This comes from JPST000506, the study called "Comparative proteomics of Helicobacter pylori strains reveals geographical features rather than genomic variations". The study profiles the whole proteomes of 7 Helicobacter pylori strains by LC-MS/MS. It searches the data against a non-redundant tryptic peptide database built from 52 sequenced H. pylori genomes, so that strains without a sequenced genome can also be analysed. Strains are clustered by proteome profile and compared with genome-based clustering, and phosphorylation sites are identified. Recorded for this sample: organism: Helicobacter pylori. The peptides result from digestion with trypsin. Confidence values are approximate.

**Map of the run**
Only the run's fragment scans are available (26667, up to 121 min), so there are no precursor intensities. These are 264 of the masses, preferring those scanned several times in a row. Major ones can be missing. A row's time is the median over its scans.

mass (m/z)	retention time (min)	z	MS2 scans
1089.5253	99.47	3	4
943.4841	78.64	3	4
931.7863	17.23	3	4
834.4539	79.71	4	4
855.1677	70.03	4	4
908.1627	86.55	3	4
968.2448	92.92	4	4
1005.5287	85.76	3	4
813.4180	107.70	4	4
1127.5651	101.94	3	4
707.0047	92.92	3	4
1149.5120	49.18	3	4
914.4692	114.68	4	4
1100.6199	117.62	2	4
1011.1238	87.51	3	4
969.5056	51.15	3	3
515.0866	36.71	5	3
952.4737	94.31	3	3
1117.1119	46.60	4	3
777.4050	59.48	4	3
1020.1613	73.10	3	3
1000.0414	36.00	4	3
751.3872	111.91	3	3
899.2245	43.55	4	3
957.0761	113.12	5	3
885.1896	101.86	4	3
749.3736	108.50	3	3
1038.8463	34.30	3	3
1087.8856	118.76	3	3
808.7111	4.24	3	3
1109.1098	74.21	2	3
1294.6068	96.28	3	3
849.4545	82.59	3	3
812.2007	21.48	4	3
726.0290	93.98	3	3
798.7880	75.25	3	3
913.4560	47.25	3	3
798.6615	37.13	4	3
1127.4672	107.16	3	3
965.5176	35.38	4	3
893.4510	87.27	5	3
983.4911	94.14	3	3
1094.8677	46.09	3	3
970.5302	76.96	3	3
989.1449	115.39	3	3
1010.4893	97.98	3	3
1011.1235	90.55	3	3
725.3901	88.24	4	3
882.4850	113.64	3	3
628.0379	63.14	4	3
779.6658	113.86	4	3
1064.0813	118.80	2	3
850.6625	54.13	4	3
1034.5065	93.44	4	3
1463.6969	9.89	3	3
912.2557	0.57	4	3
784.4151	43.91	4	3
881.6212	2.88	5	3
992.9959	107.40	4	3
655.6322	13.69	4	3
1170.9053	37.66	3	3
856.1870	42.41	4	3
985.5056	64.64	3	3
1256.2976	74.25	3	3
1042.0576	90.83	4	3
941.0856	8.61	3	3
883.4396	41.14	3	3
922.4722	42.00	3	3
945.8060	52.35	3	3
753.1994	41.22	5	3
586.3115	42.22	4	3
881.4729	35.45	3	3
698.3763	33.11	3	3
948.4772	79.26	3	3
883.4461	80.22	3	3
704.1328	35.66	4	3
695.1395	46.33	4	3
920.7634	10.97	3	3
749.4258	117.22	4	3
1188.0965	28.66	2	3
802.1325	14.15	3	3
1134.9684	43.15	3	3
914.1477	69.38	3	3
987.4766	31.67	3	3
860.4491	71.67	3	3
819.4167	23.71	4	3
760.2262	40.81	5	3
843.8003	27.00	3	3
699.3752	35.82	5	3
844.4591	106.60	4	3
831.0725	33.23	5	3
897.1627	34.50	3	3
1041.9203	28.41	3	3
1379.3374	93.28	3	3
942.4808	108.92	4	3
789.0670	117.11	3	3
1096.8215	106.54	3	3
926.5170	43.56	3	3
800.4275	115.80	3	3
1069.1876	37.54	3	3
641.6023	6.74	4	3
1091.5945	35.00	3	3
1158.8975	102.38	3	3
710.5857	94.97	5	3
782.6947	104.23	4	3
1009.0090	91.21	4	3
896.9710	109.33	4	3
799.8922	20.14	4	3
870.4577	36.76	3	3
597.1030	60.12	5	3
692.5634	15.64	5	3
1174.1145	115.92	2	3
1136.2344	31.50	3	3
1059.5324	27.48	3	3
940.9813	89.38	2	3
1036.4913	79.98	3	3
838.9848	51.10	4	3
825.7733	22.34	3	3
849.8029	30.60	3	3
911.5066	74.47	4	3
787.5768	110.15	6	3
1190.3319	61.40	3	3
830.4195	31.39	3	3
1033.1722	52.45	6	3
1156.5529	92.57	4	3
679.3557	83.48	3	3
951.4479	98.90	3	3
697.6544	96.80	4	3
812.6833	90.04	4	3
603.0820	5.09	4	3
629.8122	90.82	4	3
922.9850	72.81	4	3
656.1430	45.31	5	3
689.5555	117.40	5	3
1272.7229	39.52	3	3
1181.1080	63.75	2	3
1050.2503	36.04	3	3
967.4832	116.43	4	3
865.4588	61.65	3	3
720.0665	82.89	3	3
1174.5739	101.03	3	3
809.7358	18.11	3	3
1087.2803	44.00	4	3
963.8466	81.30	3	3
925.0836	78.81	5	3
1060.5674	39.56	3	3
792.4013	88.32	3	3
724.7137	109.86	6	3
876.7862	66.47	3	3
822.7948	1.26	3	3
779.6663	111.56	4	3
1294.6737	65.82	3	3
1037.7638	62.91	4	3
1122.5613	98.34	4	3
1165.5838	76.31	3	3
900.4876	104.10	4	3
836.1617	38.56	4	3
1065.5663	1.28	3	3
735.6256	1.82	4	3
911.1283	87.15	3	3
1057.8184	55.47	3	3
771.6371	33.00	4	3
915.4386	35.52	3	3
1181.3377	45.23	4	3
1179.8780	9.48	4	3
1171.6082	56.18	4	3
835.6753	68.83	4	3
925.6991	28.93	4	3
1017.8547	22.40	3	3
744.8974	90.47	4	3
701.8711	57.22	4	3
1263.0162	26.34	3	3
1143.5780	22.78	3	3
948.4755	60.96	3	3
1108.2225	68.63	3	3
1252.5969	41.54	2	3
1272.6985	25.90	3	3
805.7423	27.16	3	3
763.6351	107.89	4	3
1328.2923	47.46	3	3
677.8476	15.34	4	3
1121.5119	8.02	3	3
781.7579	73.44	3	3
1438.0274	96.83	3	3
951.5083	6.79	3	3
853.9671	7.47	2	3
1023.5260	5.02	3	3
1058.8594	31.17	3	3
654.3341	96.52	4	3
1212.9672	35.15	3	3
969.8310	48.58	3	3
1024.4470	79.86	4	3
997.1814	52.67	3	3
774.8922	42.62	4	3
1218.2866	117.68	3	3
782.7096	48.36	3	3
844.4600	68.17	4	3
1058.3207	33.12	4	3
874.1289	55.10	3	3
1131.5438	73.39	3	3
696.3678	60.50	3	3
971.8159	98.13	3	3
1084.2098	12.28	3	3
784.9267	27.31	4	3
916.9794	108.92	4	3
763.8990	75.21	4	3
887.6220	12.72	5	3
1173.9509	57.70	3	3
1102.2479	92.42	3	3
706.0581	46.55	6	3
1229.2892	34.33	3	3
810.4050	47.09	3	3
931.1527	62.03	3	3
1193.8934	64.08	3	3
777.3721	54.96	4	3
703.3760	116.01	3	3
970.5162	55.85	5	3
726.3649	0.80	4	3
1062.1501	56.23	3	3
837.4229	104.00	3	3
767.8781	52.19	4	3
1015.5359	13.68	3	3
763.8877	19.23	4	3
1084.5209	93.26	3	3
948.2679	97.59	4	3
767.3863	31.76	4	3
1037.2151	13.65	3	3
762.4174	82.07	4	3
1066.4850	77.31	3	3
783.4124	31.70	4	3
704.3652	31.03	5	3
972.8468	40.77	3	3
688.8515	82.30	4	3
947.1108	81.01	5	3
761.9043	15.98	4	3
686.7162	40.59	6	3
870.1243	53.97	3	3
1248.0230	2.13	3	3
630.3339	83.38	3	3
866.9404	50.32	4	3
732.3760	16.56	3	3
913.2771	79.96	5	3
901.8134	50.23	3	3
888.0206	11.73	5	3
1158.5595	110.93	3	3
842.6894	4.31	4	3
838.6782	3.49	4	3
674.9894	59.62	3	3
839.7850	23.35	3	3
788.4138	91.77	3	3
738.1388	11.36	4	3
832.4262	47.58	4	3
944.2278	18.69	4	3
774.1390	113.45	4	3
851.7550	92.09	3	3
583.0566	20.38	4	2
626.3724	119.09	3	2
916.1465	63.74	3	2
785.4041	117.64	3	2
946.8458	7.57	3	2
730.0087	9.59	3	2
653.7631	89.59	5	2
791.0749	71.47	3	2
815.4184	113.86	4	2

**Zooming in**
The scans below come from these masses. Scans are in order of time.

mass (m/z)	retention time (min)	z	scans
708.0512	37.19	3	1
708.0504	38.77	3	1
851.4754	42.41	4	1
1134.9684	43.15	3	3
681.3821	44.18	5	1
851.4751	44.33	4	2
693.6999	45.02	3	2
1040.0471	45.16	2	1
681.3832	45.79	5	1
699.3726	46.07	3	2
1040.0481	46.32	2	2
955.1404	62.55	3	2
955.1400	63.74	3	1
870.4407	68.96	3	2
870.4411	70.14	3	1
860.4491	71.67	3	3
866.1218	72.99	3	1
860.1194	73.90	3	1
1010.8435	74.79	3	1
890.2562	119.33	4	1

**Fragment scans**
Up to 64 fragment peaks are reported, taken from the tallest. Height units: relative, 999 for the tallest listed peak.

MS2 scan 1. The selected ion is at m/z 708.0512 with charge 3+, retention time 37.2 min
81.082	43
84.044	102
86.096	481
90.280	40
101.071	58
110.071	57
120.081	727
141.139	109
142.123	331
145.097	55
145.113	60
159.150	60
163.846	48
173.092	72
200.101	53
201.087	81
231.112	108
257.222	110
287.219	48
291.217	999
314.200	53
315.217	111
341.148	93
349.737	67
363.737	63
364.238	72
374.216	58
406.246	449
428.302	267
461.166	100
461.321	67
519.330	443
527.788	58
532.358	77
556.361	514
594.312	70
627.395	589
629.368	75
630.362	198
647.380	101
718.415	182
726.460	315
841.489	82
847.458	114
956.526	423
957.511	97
Shortlist:
- (itraq4)-GLLQAVDDFTAEAQLDK(itraq4) [very strong]
Peak annotations: 291.217 y1, 120.081 immonium F, 627.395 b5, 556.361 b4, 86.096 immonium L/I, 406.246 y2, 519.330 y3, 956.526 b8, 726.460 b6, 428.302 b3, 630.362 y4-NH3, 718.415 y5, 847.458 y6, 315.217 b2, 84.044 immonium E-H2O, 647.380 y4, 841.489 b7, 201.087 internal AE, 629.368 y4-H2O, 173.092 internal TA, 101.071 immonium Q, 145.097 internal TA-CO, 287.219 a2

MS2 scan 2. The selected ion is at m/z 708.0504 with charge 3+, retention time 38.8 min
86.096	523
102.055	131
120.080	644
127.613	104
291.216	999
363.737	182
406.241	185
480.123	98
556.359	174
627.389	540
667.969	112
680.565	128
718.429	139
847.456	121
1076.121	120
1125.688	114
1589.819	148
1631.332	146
Same precursor as scan 1, but 2 min later. The peaks in common include that scan's b4, b5, y1, y2, y5 and y6.
Shortlist:
- (itraq4)-GLLQAVDDFTAEAQLDK(itraq4) [strong]
Peak annotations: 291.216 y1, 120.080 immonium F, 627.389 b5, 86.096 immonium L/I, 406.241 y2, 556.359 b4, 718.429 y5, 102.055 immonium E, 847.456 y6

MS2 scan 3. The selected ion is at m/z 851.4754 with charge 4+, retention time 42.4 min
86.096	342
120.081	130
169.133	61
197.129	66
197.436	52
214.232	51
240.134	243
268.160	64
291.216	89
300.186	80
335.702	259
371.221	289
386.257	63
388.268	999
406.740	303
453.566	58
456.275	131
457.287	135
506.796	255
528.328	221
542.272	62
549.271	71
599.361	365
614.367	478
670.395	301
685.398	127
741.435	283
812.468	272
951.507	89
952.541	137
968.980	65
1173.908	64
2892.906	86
Shortlist:
- (itraq4)-AVAAAAAAAVTPAAIAAATTTLAQEEPVAAPEPK(itraq4) [strong]
Peak annotations: 388.268 y2, 614.367 y4, 599.361 b6, 86.096 immonium L/I, 670.395 b7, 741.435 b8, 812.468 b9, 240.134 internal PAA, 528.328 b5, 952.541 y8, 457.287 b4, 685.398 y5, 291.216 y1, 197.129 internal PV, 386.257 b3, 169.133 internal PV-CO

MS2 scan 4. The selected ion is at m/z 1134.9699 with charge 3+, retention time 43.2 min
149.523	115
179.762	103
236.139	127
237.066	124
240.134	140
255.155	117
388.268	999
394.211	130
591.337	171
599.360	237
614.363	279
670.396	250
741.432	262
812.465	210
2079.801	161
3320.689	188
The same neutral mass as scan 3, in a different charge state. The peaks in common include scan 3's b6, b7, b8, b9, y2 and y4.
Shortlist:
- (itraq4)-AVAAAAAAAVTPAAIAAATTTLAQEEPVAAPEPK(itraq4) [weak]
Peak annotations: 388.268 y2, 614.363 y4, 741.432 b8, 670.396 b7, 599.360 b6, 812.465 b9, 240.134 internal PAA

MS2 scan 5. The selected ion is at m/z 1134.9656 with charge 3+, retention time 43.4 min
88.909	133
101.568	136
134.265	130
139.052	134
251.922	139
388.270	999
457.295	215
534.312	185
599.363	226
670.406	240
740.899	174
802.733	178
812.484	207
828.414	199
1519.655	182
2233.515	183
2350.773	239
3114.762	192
Same neutral mass as scan 3, in a different charge state. Shared peaks include that scan's b4, b6, b7, b9 and y2.
Shortlist:
- (itraq4)-AVAAAAAAAVTPAAIAAATTTLAQEEPVAAPEPK(itraq4) [weak]
Peak annotations: 388.270 y2, 670.406 b7, 599.363 b6, 457.295 b4, 812.484 b9

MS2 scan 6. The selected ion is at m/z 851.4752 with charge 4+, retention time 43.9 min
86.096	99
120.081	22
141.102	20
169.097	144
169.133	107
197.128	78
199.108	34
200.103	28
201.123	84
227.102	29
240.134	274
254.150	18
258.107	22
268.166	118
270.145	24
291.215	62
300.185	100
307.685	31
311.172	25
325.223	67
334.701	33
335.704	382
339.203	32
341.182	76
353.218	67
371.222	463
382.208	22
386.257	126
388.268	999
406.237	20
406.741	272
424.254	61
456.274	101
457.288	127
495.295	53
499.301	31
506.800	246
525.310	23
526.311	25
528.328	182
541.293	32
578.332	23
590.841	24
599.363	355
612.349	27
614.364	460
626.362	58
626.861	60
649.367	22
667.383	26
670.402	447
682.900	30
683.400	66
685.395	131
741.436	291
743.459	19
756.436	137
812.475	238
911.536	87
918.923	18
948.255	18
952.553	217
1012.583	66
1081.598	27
The same precursor as scan 3, but 2 min later. Shared peaks include that scan's b7, b8, b9, y1, y2, y4, y5 and y8.
Shortlist:
- (itraq4)-AVAAAAAAAVTPAAIAAATTTLAQEEPVAAPEPK(itraq4) [strong]
Peak annotations: 388.268 y2, 614.364 y4, 670.402 b7, 599.363 b6, 741.436 b8, 240.134 internal PAA, 812.475 b9, 952.553 y8, 528.328 b5, 169.097 internal PA, 756.436 y6, 685.395 y5, 457.288 b4, 386.257 b3, 268.166 internal PVA, 169.133 internal PV-CO, 86.096 immonium L/I, 911.536 b10, 201.123 internal VT, 197.128 internal PV, 341.182 internal TPAA, 353.218 internal PAAI, 1012.583 b11, 291.215 y1, 424.254 internal PAAIA, 495.295 internal PAAIAA, 199.108 internal TP, 339.203 internal PVAA, 307.685 y4++, 499.301 y3-H2O, 227.102 internal EP, 200.103 internal AQ, 1081.598 y9, 667.383 y5-H2O, 270.145 internal TPA, 258.107 internal QE, 141.102 internal PA-CO

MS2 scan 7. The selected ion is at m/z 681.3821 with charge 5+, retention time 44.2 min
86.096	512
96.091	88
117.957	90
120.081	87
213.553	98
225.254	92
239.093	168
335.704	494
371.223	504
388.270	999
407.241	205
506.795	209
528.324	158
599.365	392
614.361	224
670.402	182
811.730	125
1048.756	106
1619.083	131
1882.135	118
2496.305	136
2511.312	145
The same neutral mass as scan 3, at another charge, but 2 min later. Shared peaks include that scan's b5, b6, b7, y2 and y4.
Shortlist:
- (itraq4)-AVAAAAAAAVTPAAIAAATTTLAQEEPVAAPEPK(itraq4) [weak]
Peak annotations: 388.270 y2, 86.096 immonium L/I, 599.365 b6, 614.361 y4, 670.402 b7, 528.324 b5

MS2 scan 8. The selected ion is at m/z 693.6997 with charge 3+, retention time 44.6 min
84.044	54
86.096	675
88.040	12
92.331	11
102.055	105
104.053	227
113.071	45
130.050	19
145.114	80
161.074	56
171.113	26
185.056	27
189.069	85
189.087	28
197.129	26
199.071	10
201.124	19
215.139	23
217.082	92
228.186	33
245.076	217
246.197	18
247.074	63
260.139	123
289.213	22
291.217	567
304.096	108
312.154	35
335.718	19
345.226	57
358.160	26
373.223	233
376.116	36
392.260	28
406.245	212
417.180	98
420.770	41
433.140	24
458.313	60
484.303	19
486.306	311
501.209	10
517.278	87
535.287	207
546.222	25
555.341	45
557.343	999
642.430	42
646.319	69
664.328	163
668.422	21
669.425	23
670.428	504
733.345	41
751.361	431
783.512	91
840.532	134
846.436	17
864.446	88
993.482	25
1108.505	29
Shortlist:
- (itraq4)-DIIAILGMDELSEEDK(itraq4) [very strong]
Peak annotations: 557.343 b4, 86.096 immonium L/I, 291.217 y1, 670.428 b5, 751.361 y5, 486.306 b3, 373.223 b2, 104.053 immonium M, 245.076 internal DE, 406.245 y2, 535.287 y3, 664.328 y4, 840.532 b7, 260.139 b1, 304.096 internal GMD, 102.055 immonium E, 417.180 internal LGMD, 217.082 internal SE, 783.512 b6, 864.446 y6, 517.278 y3-H2O, 189.069 internal GM, 646.319 y4-H2O, 247.074 internal MD, 458.313 a3, 345.226 a2, 161.074 internal GM-CO, 84.044 immonium E-H2O, 642.430 a5, 733.345 y5-H2O, 376.116 internal MDE, 1108.505 y8, 189.087 internal SE-CO, 358.160 internal DEL, 171.113 internal LG, 993.482 y7, 433.140 internal GMDE, 201.124 internal LS, 846.436 y6-H2O, 88.040 immonium D, 199.071 internal SE-H2O

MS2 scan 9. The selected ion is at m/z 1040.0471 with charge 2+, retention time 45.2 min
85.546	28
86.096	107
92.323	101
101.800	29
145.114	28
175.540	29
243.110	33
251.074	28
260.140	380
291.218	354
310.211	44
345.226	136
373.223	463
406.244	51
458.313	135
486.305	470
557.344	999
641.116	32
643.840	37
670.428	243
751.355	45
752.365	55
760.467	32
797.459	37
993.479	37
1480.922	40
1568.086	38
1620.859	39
The same neutral mass as scan 8, in a different charge state. Recurring here: scan 8's b2, b3, b4, b5, y1, y2, y5 and y7.
Shortlist:
- (itraq4)-DIIAILGMDELSEEDK(itraq4) [very strong]
Peak annotations: 557.344 b4, 486.305 b3, 373.223 b2, 260.140 b1, 291.218 y1, 670.428 b5, 345.226 a2, 458.313 a3, 86.096 immonium L/I, 406.244 y2, 751.355 y5, 993.479 y7

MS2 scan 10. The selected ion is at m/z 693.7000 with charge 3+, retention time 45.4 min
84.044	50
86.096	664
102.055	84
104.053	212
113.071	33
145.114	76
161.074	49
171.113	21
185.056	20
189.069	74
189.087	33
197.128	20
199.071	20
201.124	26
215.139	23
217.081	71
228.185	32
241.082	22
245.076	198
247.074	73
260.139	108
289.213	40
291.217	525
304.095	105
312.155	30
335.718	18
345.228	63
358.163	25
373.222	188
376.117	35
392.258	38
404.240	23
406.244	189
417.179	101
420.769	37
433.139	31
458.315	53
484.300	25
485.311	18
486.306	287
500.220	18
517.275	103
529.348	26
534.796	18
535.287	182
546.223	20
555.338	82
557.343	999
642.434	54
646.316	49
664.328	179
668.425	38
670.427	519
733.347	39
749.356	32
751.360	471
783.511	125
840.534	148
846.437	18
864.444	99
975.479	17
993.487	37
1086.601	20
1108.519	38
Same precursor as scan 8. The peaks in common include scan 8's y1, y2, y3, y4, y5, y6, y7 and y8.
Shortlist:
- (itraq4)-DIIAILGMDELSEEDK(itraq4) [very strong]
Peak annotations: 557.343 b4, 86.096 immonium L/I, 291.217 y1, 670.427 b5, 751.360 y5, 486.306 b3, 104.053 immonium M, 245.076 internal DE, 406.244 y2, 373.222 b2, 535.287 y3, 664.328 y4, 840.534 b7, 783.511 b6, 260.139 b1, 304.095 internal GMD, 517.275 y3-H2O, 417.179 internal LGMD, 864.444 y6, 102.055 immonium E, 189.069 internal GM, 247.074 internal MD, 217.081 internal SE, 345.228 a2, 642.434 a5, 458.315 a3, 84.044 immonium E-H2O, 161.074 internal GM-CO, 646.316 y4-H2O, 733.347 y5-H2O, 1108.519 y8, 993.487 y7, 376.117 internal MDE, 189.087 internal SE-CO, 433.139 internal GMDE, 529.348 a4, 201.124 internal LS, 358.163 internal DEL, 171.113 internal LG, 1086.601 b9, 199.071 internal SE-H2O, 846.437 y6-H2O, 975.479 y7-H2O

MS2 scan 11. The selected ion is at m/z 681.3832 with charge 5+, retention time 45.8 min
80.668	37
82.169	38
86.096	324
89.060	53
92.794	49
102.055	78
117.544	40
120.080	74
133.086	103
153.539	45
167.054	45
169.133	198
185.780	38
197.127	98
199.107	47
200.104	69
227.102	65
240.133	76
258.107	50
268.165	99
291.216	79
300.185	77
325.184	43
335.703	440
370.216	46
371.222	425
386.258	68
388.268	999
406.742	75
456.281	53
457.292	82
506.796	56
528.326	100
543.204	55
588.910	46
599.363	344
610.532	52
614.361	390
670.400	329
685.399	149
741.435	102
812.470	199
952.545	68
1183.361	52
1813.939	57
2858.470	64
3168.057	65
Same neutral mass as scan 3, at another charge, but 3 min later. Recurring here: scan 3's b7, b8, b9, y1, y2, y4, y5 and y8.
Shortlist:
- (itraq4)-AVAAAAAAAVTPAAIAAATTTLAQEEPVAAPEPK(itraq4) [strong]
Peak annotations: 388.268 y2, 614.361 y4, 599.363 b6, 670.400 b7, 86.096 immonium L/I, 812.470 b9, 169.133 internal PV-CO, 685.399 y5, 741.435 b8, 528.326 b5, 268.165 internal PVA, 197.127 internal PV, 457.292 b4, 291.216 y1, 102.055 immonium E, 240.133 internal PAA, 200.104 internal AQ, 952.545 y8, 386.258 b3, 227.102 internal EP, 258.107 internal QE, 199.107 internal TP

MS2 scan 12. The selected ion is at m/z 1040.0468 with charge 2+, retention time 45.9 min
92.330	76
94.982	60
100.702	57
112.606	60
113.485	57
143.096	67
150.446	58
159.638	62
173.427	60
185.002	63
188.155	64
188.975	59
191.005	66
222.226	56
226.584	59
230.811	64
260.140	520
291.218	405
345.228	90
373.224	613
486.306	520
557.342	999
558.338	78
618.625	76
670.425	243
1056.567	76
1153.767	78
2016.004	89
The same precursor as scan 9. Recurring here: scan 9's b1, b2, b3, b4, b5 and y1.
Shortlist:
- (itraq4)-DIIAILGMDELSEEDK(itraq4) [strong]
Peak annotations: 557.342 b4, 373.224 b2, 486.306 b3, 260.140 b1, 291.218 y1, 670.425 b5, 345.228 a2

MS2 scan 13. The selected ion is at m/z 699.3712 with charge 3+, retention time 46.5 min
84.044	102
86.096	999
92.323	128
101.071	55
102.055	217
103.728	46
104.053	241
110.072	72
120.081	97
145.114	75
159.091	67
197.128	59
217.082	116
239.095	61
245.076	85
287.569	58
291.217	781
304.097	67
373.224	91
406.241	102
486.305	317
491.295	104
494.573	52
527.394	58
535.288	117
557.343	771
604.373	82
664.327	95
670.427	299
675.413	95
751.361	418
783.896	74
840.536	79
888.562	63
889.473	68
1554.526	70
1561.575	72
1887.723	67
Shortlist:
- (itraq4)-DIIAILGM(ox)DELSEEDK(itraq4) with an M+1 precursor [strong]
Peak annotations: 86.096 immonium L/I, 291.217 y1, 557.343 b4, 751.361 y5, 486.305 b3, 670.427 b5, 104.053 immonium M, 102.055 immonium E, 535.288 y3, 217.082 internal SE, 406.241 y2, 84.044 immonium E-H2O, 664.327 y4, 373.224 b2, 245.076 internal DE, 840.536 b7

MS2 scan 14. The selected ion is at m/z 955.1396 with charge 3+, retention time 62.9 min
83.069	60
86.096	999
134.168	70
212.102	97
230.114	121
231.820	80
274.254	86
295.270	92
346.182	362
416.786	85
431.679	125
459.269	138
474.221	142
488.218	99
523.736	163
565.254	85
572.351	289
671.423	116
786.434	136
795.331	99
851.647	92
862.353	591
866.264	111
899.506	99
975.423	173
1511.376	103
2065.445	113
Shortlist:
- (itraq4)-QEGC(cam)QDIATQLISNM(ox)DIDVILGGGR [strong]
Peak annotations: 86.096 immonium L/I, 862.353 b6, 346.182 y4, 572.351 y6, 975.423 b7, 459.269 y5, 786.434 y8, 230.114 internal TQ, 671.423 y7, 212.102 internal TQ-H2O

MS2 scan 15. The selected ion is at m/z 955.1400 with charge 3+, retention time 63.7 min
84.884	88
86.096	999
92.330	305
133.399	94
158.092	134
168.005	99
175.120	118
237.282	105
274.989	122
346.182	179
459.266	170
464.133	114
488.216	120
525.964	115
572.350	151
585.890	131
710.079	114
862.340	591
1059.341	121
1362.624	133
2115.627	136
Same precursor as scan 14. The peaks in common include that scan's b6, y4, y5 and y6.
Shortlist:
- (itraq4)-QEGC(cam)QDIATQLISNM(ox)DIDVILGGGR [weak]
Peak annotations: 86.096 immonium L/I, 862.340 b6, 346.182 y4, 459.266 y5, 572.350 y6, 158.092 y1-NH3, 175.120 y1

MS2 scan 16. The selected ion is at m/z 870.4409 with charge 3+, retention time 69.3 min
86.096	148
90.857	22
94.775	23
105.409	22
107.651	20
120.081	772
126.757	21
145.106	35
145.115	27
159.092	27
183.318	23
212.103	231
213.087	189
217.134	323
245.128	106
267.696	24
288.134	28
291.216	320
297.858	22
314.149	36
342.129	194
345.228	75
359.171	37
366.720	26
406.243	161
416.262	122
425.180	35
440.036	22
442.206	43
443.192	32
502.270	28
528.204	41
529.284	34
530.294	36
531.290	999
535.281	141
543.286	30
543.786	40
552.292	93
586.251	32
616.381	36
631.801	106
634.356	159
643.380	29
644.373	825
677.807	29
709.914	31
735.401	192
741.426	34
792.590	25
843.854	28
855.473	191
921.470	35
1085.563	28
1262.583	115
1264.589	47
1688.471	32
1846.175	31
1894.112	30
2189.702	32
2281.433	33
Shortlist:
- (itraq4)-SLADLPNFTPFPDEWTVEDK(itraq4) [very strong]
Peak annotations: 531.290 b4, 644.373 b5, 120.081 immonium F, 217.134 internal PF-CO, 291.216 y1, 212.103 internal PN, 342.129 internal PDE, 735.401 y5, 855.473 b7, 213.087 internal PD, 406.243 y2, 634.356 y4, 86.096 immonium L/I, 535.281 y3, 416.262 b3, 1262.583 y9, 245.128 internal PF, 631.801 y9++, 345.228 b2, 359.171 internal PNF, 616.381 a5, 921.470 y6, 741.426 b6, 586.251 internal PFPDE, 1085.563 b9-H2O, 288.134 internal WT, 159.092 immonium W

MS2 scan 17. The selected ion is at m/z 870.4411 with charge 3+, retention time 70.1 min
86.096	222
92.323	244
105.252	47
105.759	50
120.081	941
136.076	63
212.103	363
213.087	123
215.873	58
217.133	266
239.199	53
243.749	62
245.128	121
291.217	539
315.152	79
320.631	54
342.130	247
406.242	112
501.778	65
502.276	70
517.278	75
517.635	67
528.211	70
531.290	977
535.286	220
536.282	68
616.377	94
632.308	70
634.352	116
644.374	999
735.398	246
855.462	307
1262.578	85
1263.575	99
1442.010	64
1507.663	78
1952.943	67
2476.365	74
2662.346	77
Same precursor as scan 16. The peaks in common include scan 16's b4, b5, b7, y1, y2, y3, y4 and y5.
Shortlist:
- (itraq4)-SLADLPNFTPFPDEWTVEDK(itraq4) [strong]
Peak annotations: 644.374 b5, 531.290 b4, 120.081 immonium F, 291.217 y1, 212.103 internal PN, 855.462 b7, 217.133 internal PF-CO, 342.130 internal PDE, 735.398 y5, 86.096 immonium L/I, 535.286 y3, 213.087 internal PD, 245.128 internal PF, 634.352 y4, 406.242 y2, 616.377 a5, 517.278 y3-H2O, 528.211 internal PDEW

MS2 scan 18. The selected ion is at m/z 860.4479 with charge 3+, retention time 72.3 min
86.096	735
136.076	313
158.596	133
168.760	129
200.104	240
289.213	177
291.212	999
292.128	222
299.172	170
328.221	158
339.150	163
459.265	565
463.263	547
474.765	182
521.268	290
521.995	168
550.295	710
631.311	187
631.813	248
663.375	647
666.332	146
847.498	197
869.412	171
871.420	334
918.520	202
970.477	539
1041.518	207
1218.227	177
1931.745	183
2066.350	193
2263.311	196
Shortlist:
- (itraq4)-SINPDEAVAYGAAVQ(deam)AAVLMGDK(itraq4) [weak]
- (itraq4)-SINPDEAVAYGAAVQAAVLMGDK(itraq4) with an M+1 precursor [weak]
Peak annotations, assuming the first: 291.212 y1, 86.096 immonium L/I, 459.265 b3, 463.263 y3, 970.477 b8, 871.420 b7, 136.076 immonium Y, 292.128 internal AYG, 1041.518 b9, 474.765 y8++

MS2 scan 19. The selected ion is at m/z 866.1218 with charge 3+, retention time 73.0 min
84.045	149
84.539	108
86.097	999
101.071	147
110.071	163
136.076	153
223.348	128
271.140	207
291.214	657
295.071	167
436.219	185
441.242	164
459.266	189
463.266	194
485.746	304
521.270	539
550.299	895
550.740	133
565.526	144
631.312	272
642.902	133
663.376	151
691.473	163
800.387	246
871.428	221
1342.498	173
Shortlist:
- (itraq4)-SINPDEAVAYGAAVQAAVLM(ox)GDK(itraq4) with an M+2 precursor [weak]
Peak annotations: 86.097 immonium L/I, 291.214 y1, 800.387 b6, 871.428 b7, 271.140 internal QAA, 463.266 y3, 459.266 b3, 136.076 immonium Y, 84.045 immonium E-H2O, 101.071 immonium Q

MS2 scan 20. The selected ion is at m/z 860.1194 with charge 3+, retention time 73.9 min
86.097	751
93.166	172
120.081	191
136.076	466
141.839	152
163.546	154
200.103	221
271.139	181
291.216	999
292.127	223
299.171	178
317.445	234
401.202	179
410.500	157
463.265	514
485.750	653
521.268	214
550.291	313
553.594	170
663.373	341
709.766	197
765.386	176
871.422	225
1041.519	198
Shortlist:
- (itraq4)-SINPDEAVAYGAAVQAAVLMGDK(itraq4) [weak]
Peak annotations: 291.216 y1, 86.097 immonium L/I, 463.265 y3, 136.076 immonium Y, 871.422 b7, 292.127 internal AYG, 200.103 internal QA, 1041.519 b9, 271.139 internal QAA, 299.171 internal AVQ

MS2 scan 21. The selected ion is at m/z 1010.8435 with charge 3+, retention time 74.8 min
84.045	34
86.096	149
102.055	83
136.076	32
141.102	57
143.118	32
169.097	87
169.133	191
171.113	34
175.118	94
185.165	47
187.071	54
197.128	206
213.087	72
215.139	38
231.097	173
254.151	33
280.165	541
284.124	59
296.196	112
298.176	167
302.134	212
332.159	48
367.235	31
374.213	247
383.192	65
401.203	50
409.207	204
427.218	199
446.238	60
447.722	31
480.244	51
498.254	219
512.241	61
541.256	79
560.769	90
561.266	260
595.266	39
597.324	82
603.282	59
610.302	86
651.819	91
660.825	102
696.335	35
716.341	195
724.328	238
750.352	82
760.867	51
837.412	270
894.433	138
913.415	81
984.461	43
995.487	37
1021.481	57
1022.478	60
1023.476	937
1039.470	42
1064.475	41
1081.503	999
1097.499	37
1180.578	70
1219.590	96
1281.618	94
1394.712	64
Shortlist: unknown

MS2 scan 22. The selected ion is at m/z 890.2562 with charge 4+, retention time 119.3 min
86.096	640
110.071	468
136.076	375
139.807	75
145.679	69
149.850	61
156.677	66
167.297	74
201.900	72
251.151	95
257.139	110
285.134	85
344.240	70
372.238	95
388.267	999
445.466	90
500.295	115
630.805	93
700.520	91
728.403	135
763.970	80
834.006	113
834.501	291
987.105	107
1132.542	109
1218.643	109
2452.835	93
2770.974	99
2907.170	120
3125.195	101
Shortlist:
- (itraq4)-NLQLDYVDLYLIHFPVSVK(itraq4)PGEEVIPK(itraq4) [weak]
Peak annotations: 388.267 y2, 86.096 immonium L/I, 110.071 immonium H, 136.076 immonium Y, 728.403 b5, 500.295 b3, 834.006 y13++, 257.139 internal HF-CO, 1218.643 b9, 251.151 internal IH, 372.238 b2, 285.134 internal HF, 344.240 a2

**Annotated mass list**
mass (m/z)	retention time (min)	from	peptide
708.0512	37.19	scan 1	(itraq4)-GLLQAVDDFTAEAQLDK(itraq4)
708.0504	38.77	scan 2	(itraq4)-GLLQAVDDFTAEAQLDK(itraq4)
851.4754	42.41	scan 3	(itraq4)-AVAAAAAAAVTPAAIAAATTTLAQEEPVAAPEPK(itraq4)
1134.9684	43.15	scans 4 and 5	(itraq4)-AVAAAAAAAVTPAAIAAATTTLAQEEPVAAPEPK(itraq4) (uncertain)
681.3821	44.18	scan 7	(itraq4)-AVAAAAAAAVTPAAIAAATTTLAQEEPVAAPEPK(itraq4) (uncertain)
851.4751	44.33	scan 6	(itraq4)-AVAAAAAAAVTPAAIAAATTTLAQEEPVAAPEPK(itraq4)
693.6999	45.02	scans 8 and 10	(itraq4)-DIIAILGMDELSEEDK(itraq4)
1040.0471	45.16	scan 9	(itraq4)-DIIAILGMDELSEEDK(itraq4)
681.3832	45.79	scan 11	(itraq4)-AVAAAAAAAVTPAAIAAATTTLAQEEPVAAPEPK(itraq4)
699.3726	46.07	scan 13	(itraq4)-DIIAILGM(ox)DELSEEDK(itraq4) with an M+1 precursor
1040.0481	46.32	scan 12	(itraq4)-DIIAILGMDELSEEDK(itraq4)
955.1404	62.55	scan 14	(itraq4)-QEGC(cam)QDIATQLISNM(ox)DIDVILGGGR
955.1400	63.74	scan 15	(itraq4)-QEGC(cam)QDIATQLISNM(ox)DIDVILGGGR (uncertain)
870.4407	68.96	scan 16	(itraq4)-SLADLPNFTPFPDEWTVEDK(itraq4)
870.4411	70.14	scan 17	(itraq4)-SLADLPNFTPFPDEWTVEDK(itraq4)
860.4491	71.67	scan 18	(itraq4)-SINPDEAVAYGAAVQ(deam)AAVLMGDK(itraq4) (uncertain)
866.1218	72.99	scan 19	(itraq4)-SINPDEAVAYGAAVQAAVLM(ox)GDK(itraq4) with an M+2 precursor (uncertain)
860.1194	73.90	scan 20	(itraq4)-SINPDEAVAYGAAVQAAVLMGDK(itraq4) (uncertain)
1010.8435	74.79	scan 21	unassigned
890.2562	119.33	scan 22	(itraq4)-NLQLDYVDLYLIHFPVSVK(itraq4)PGEEVIPK(itraq4) (uncertain)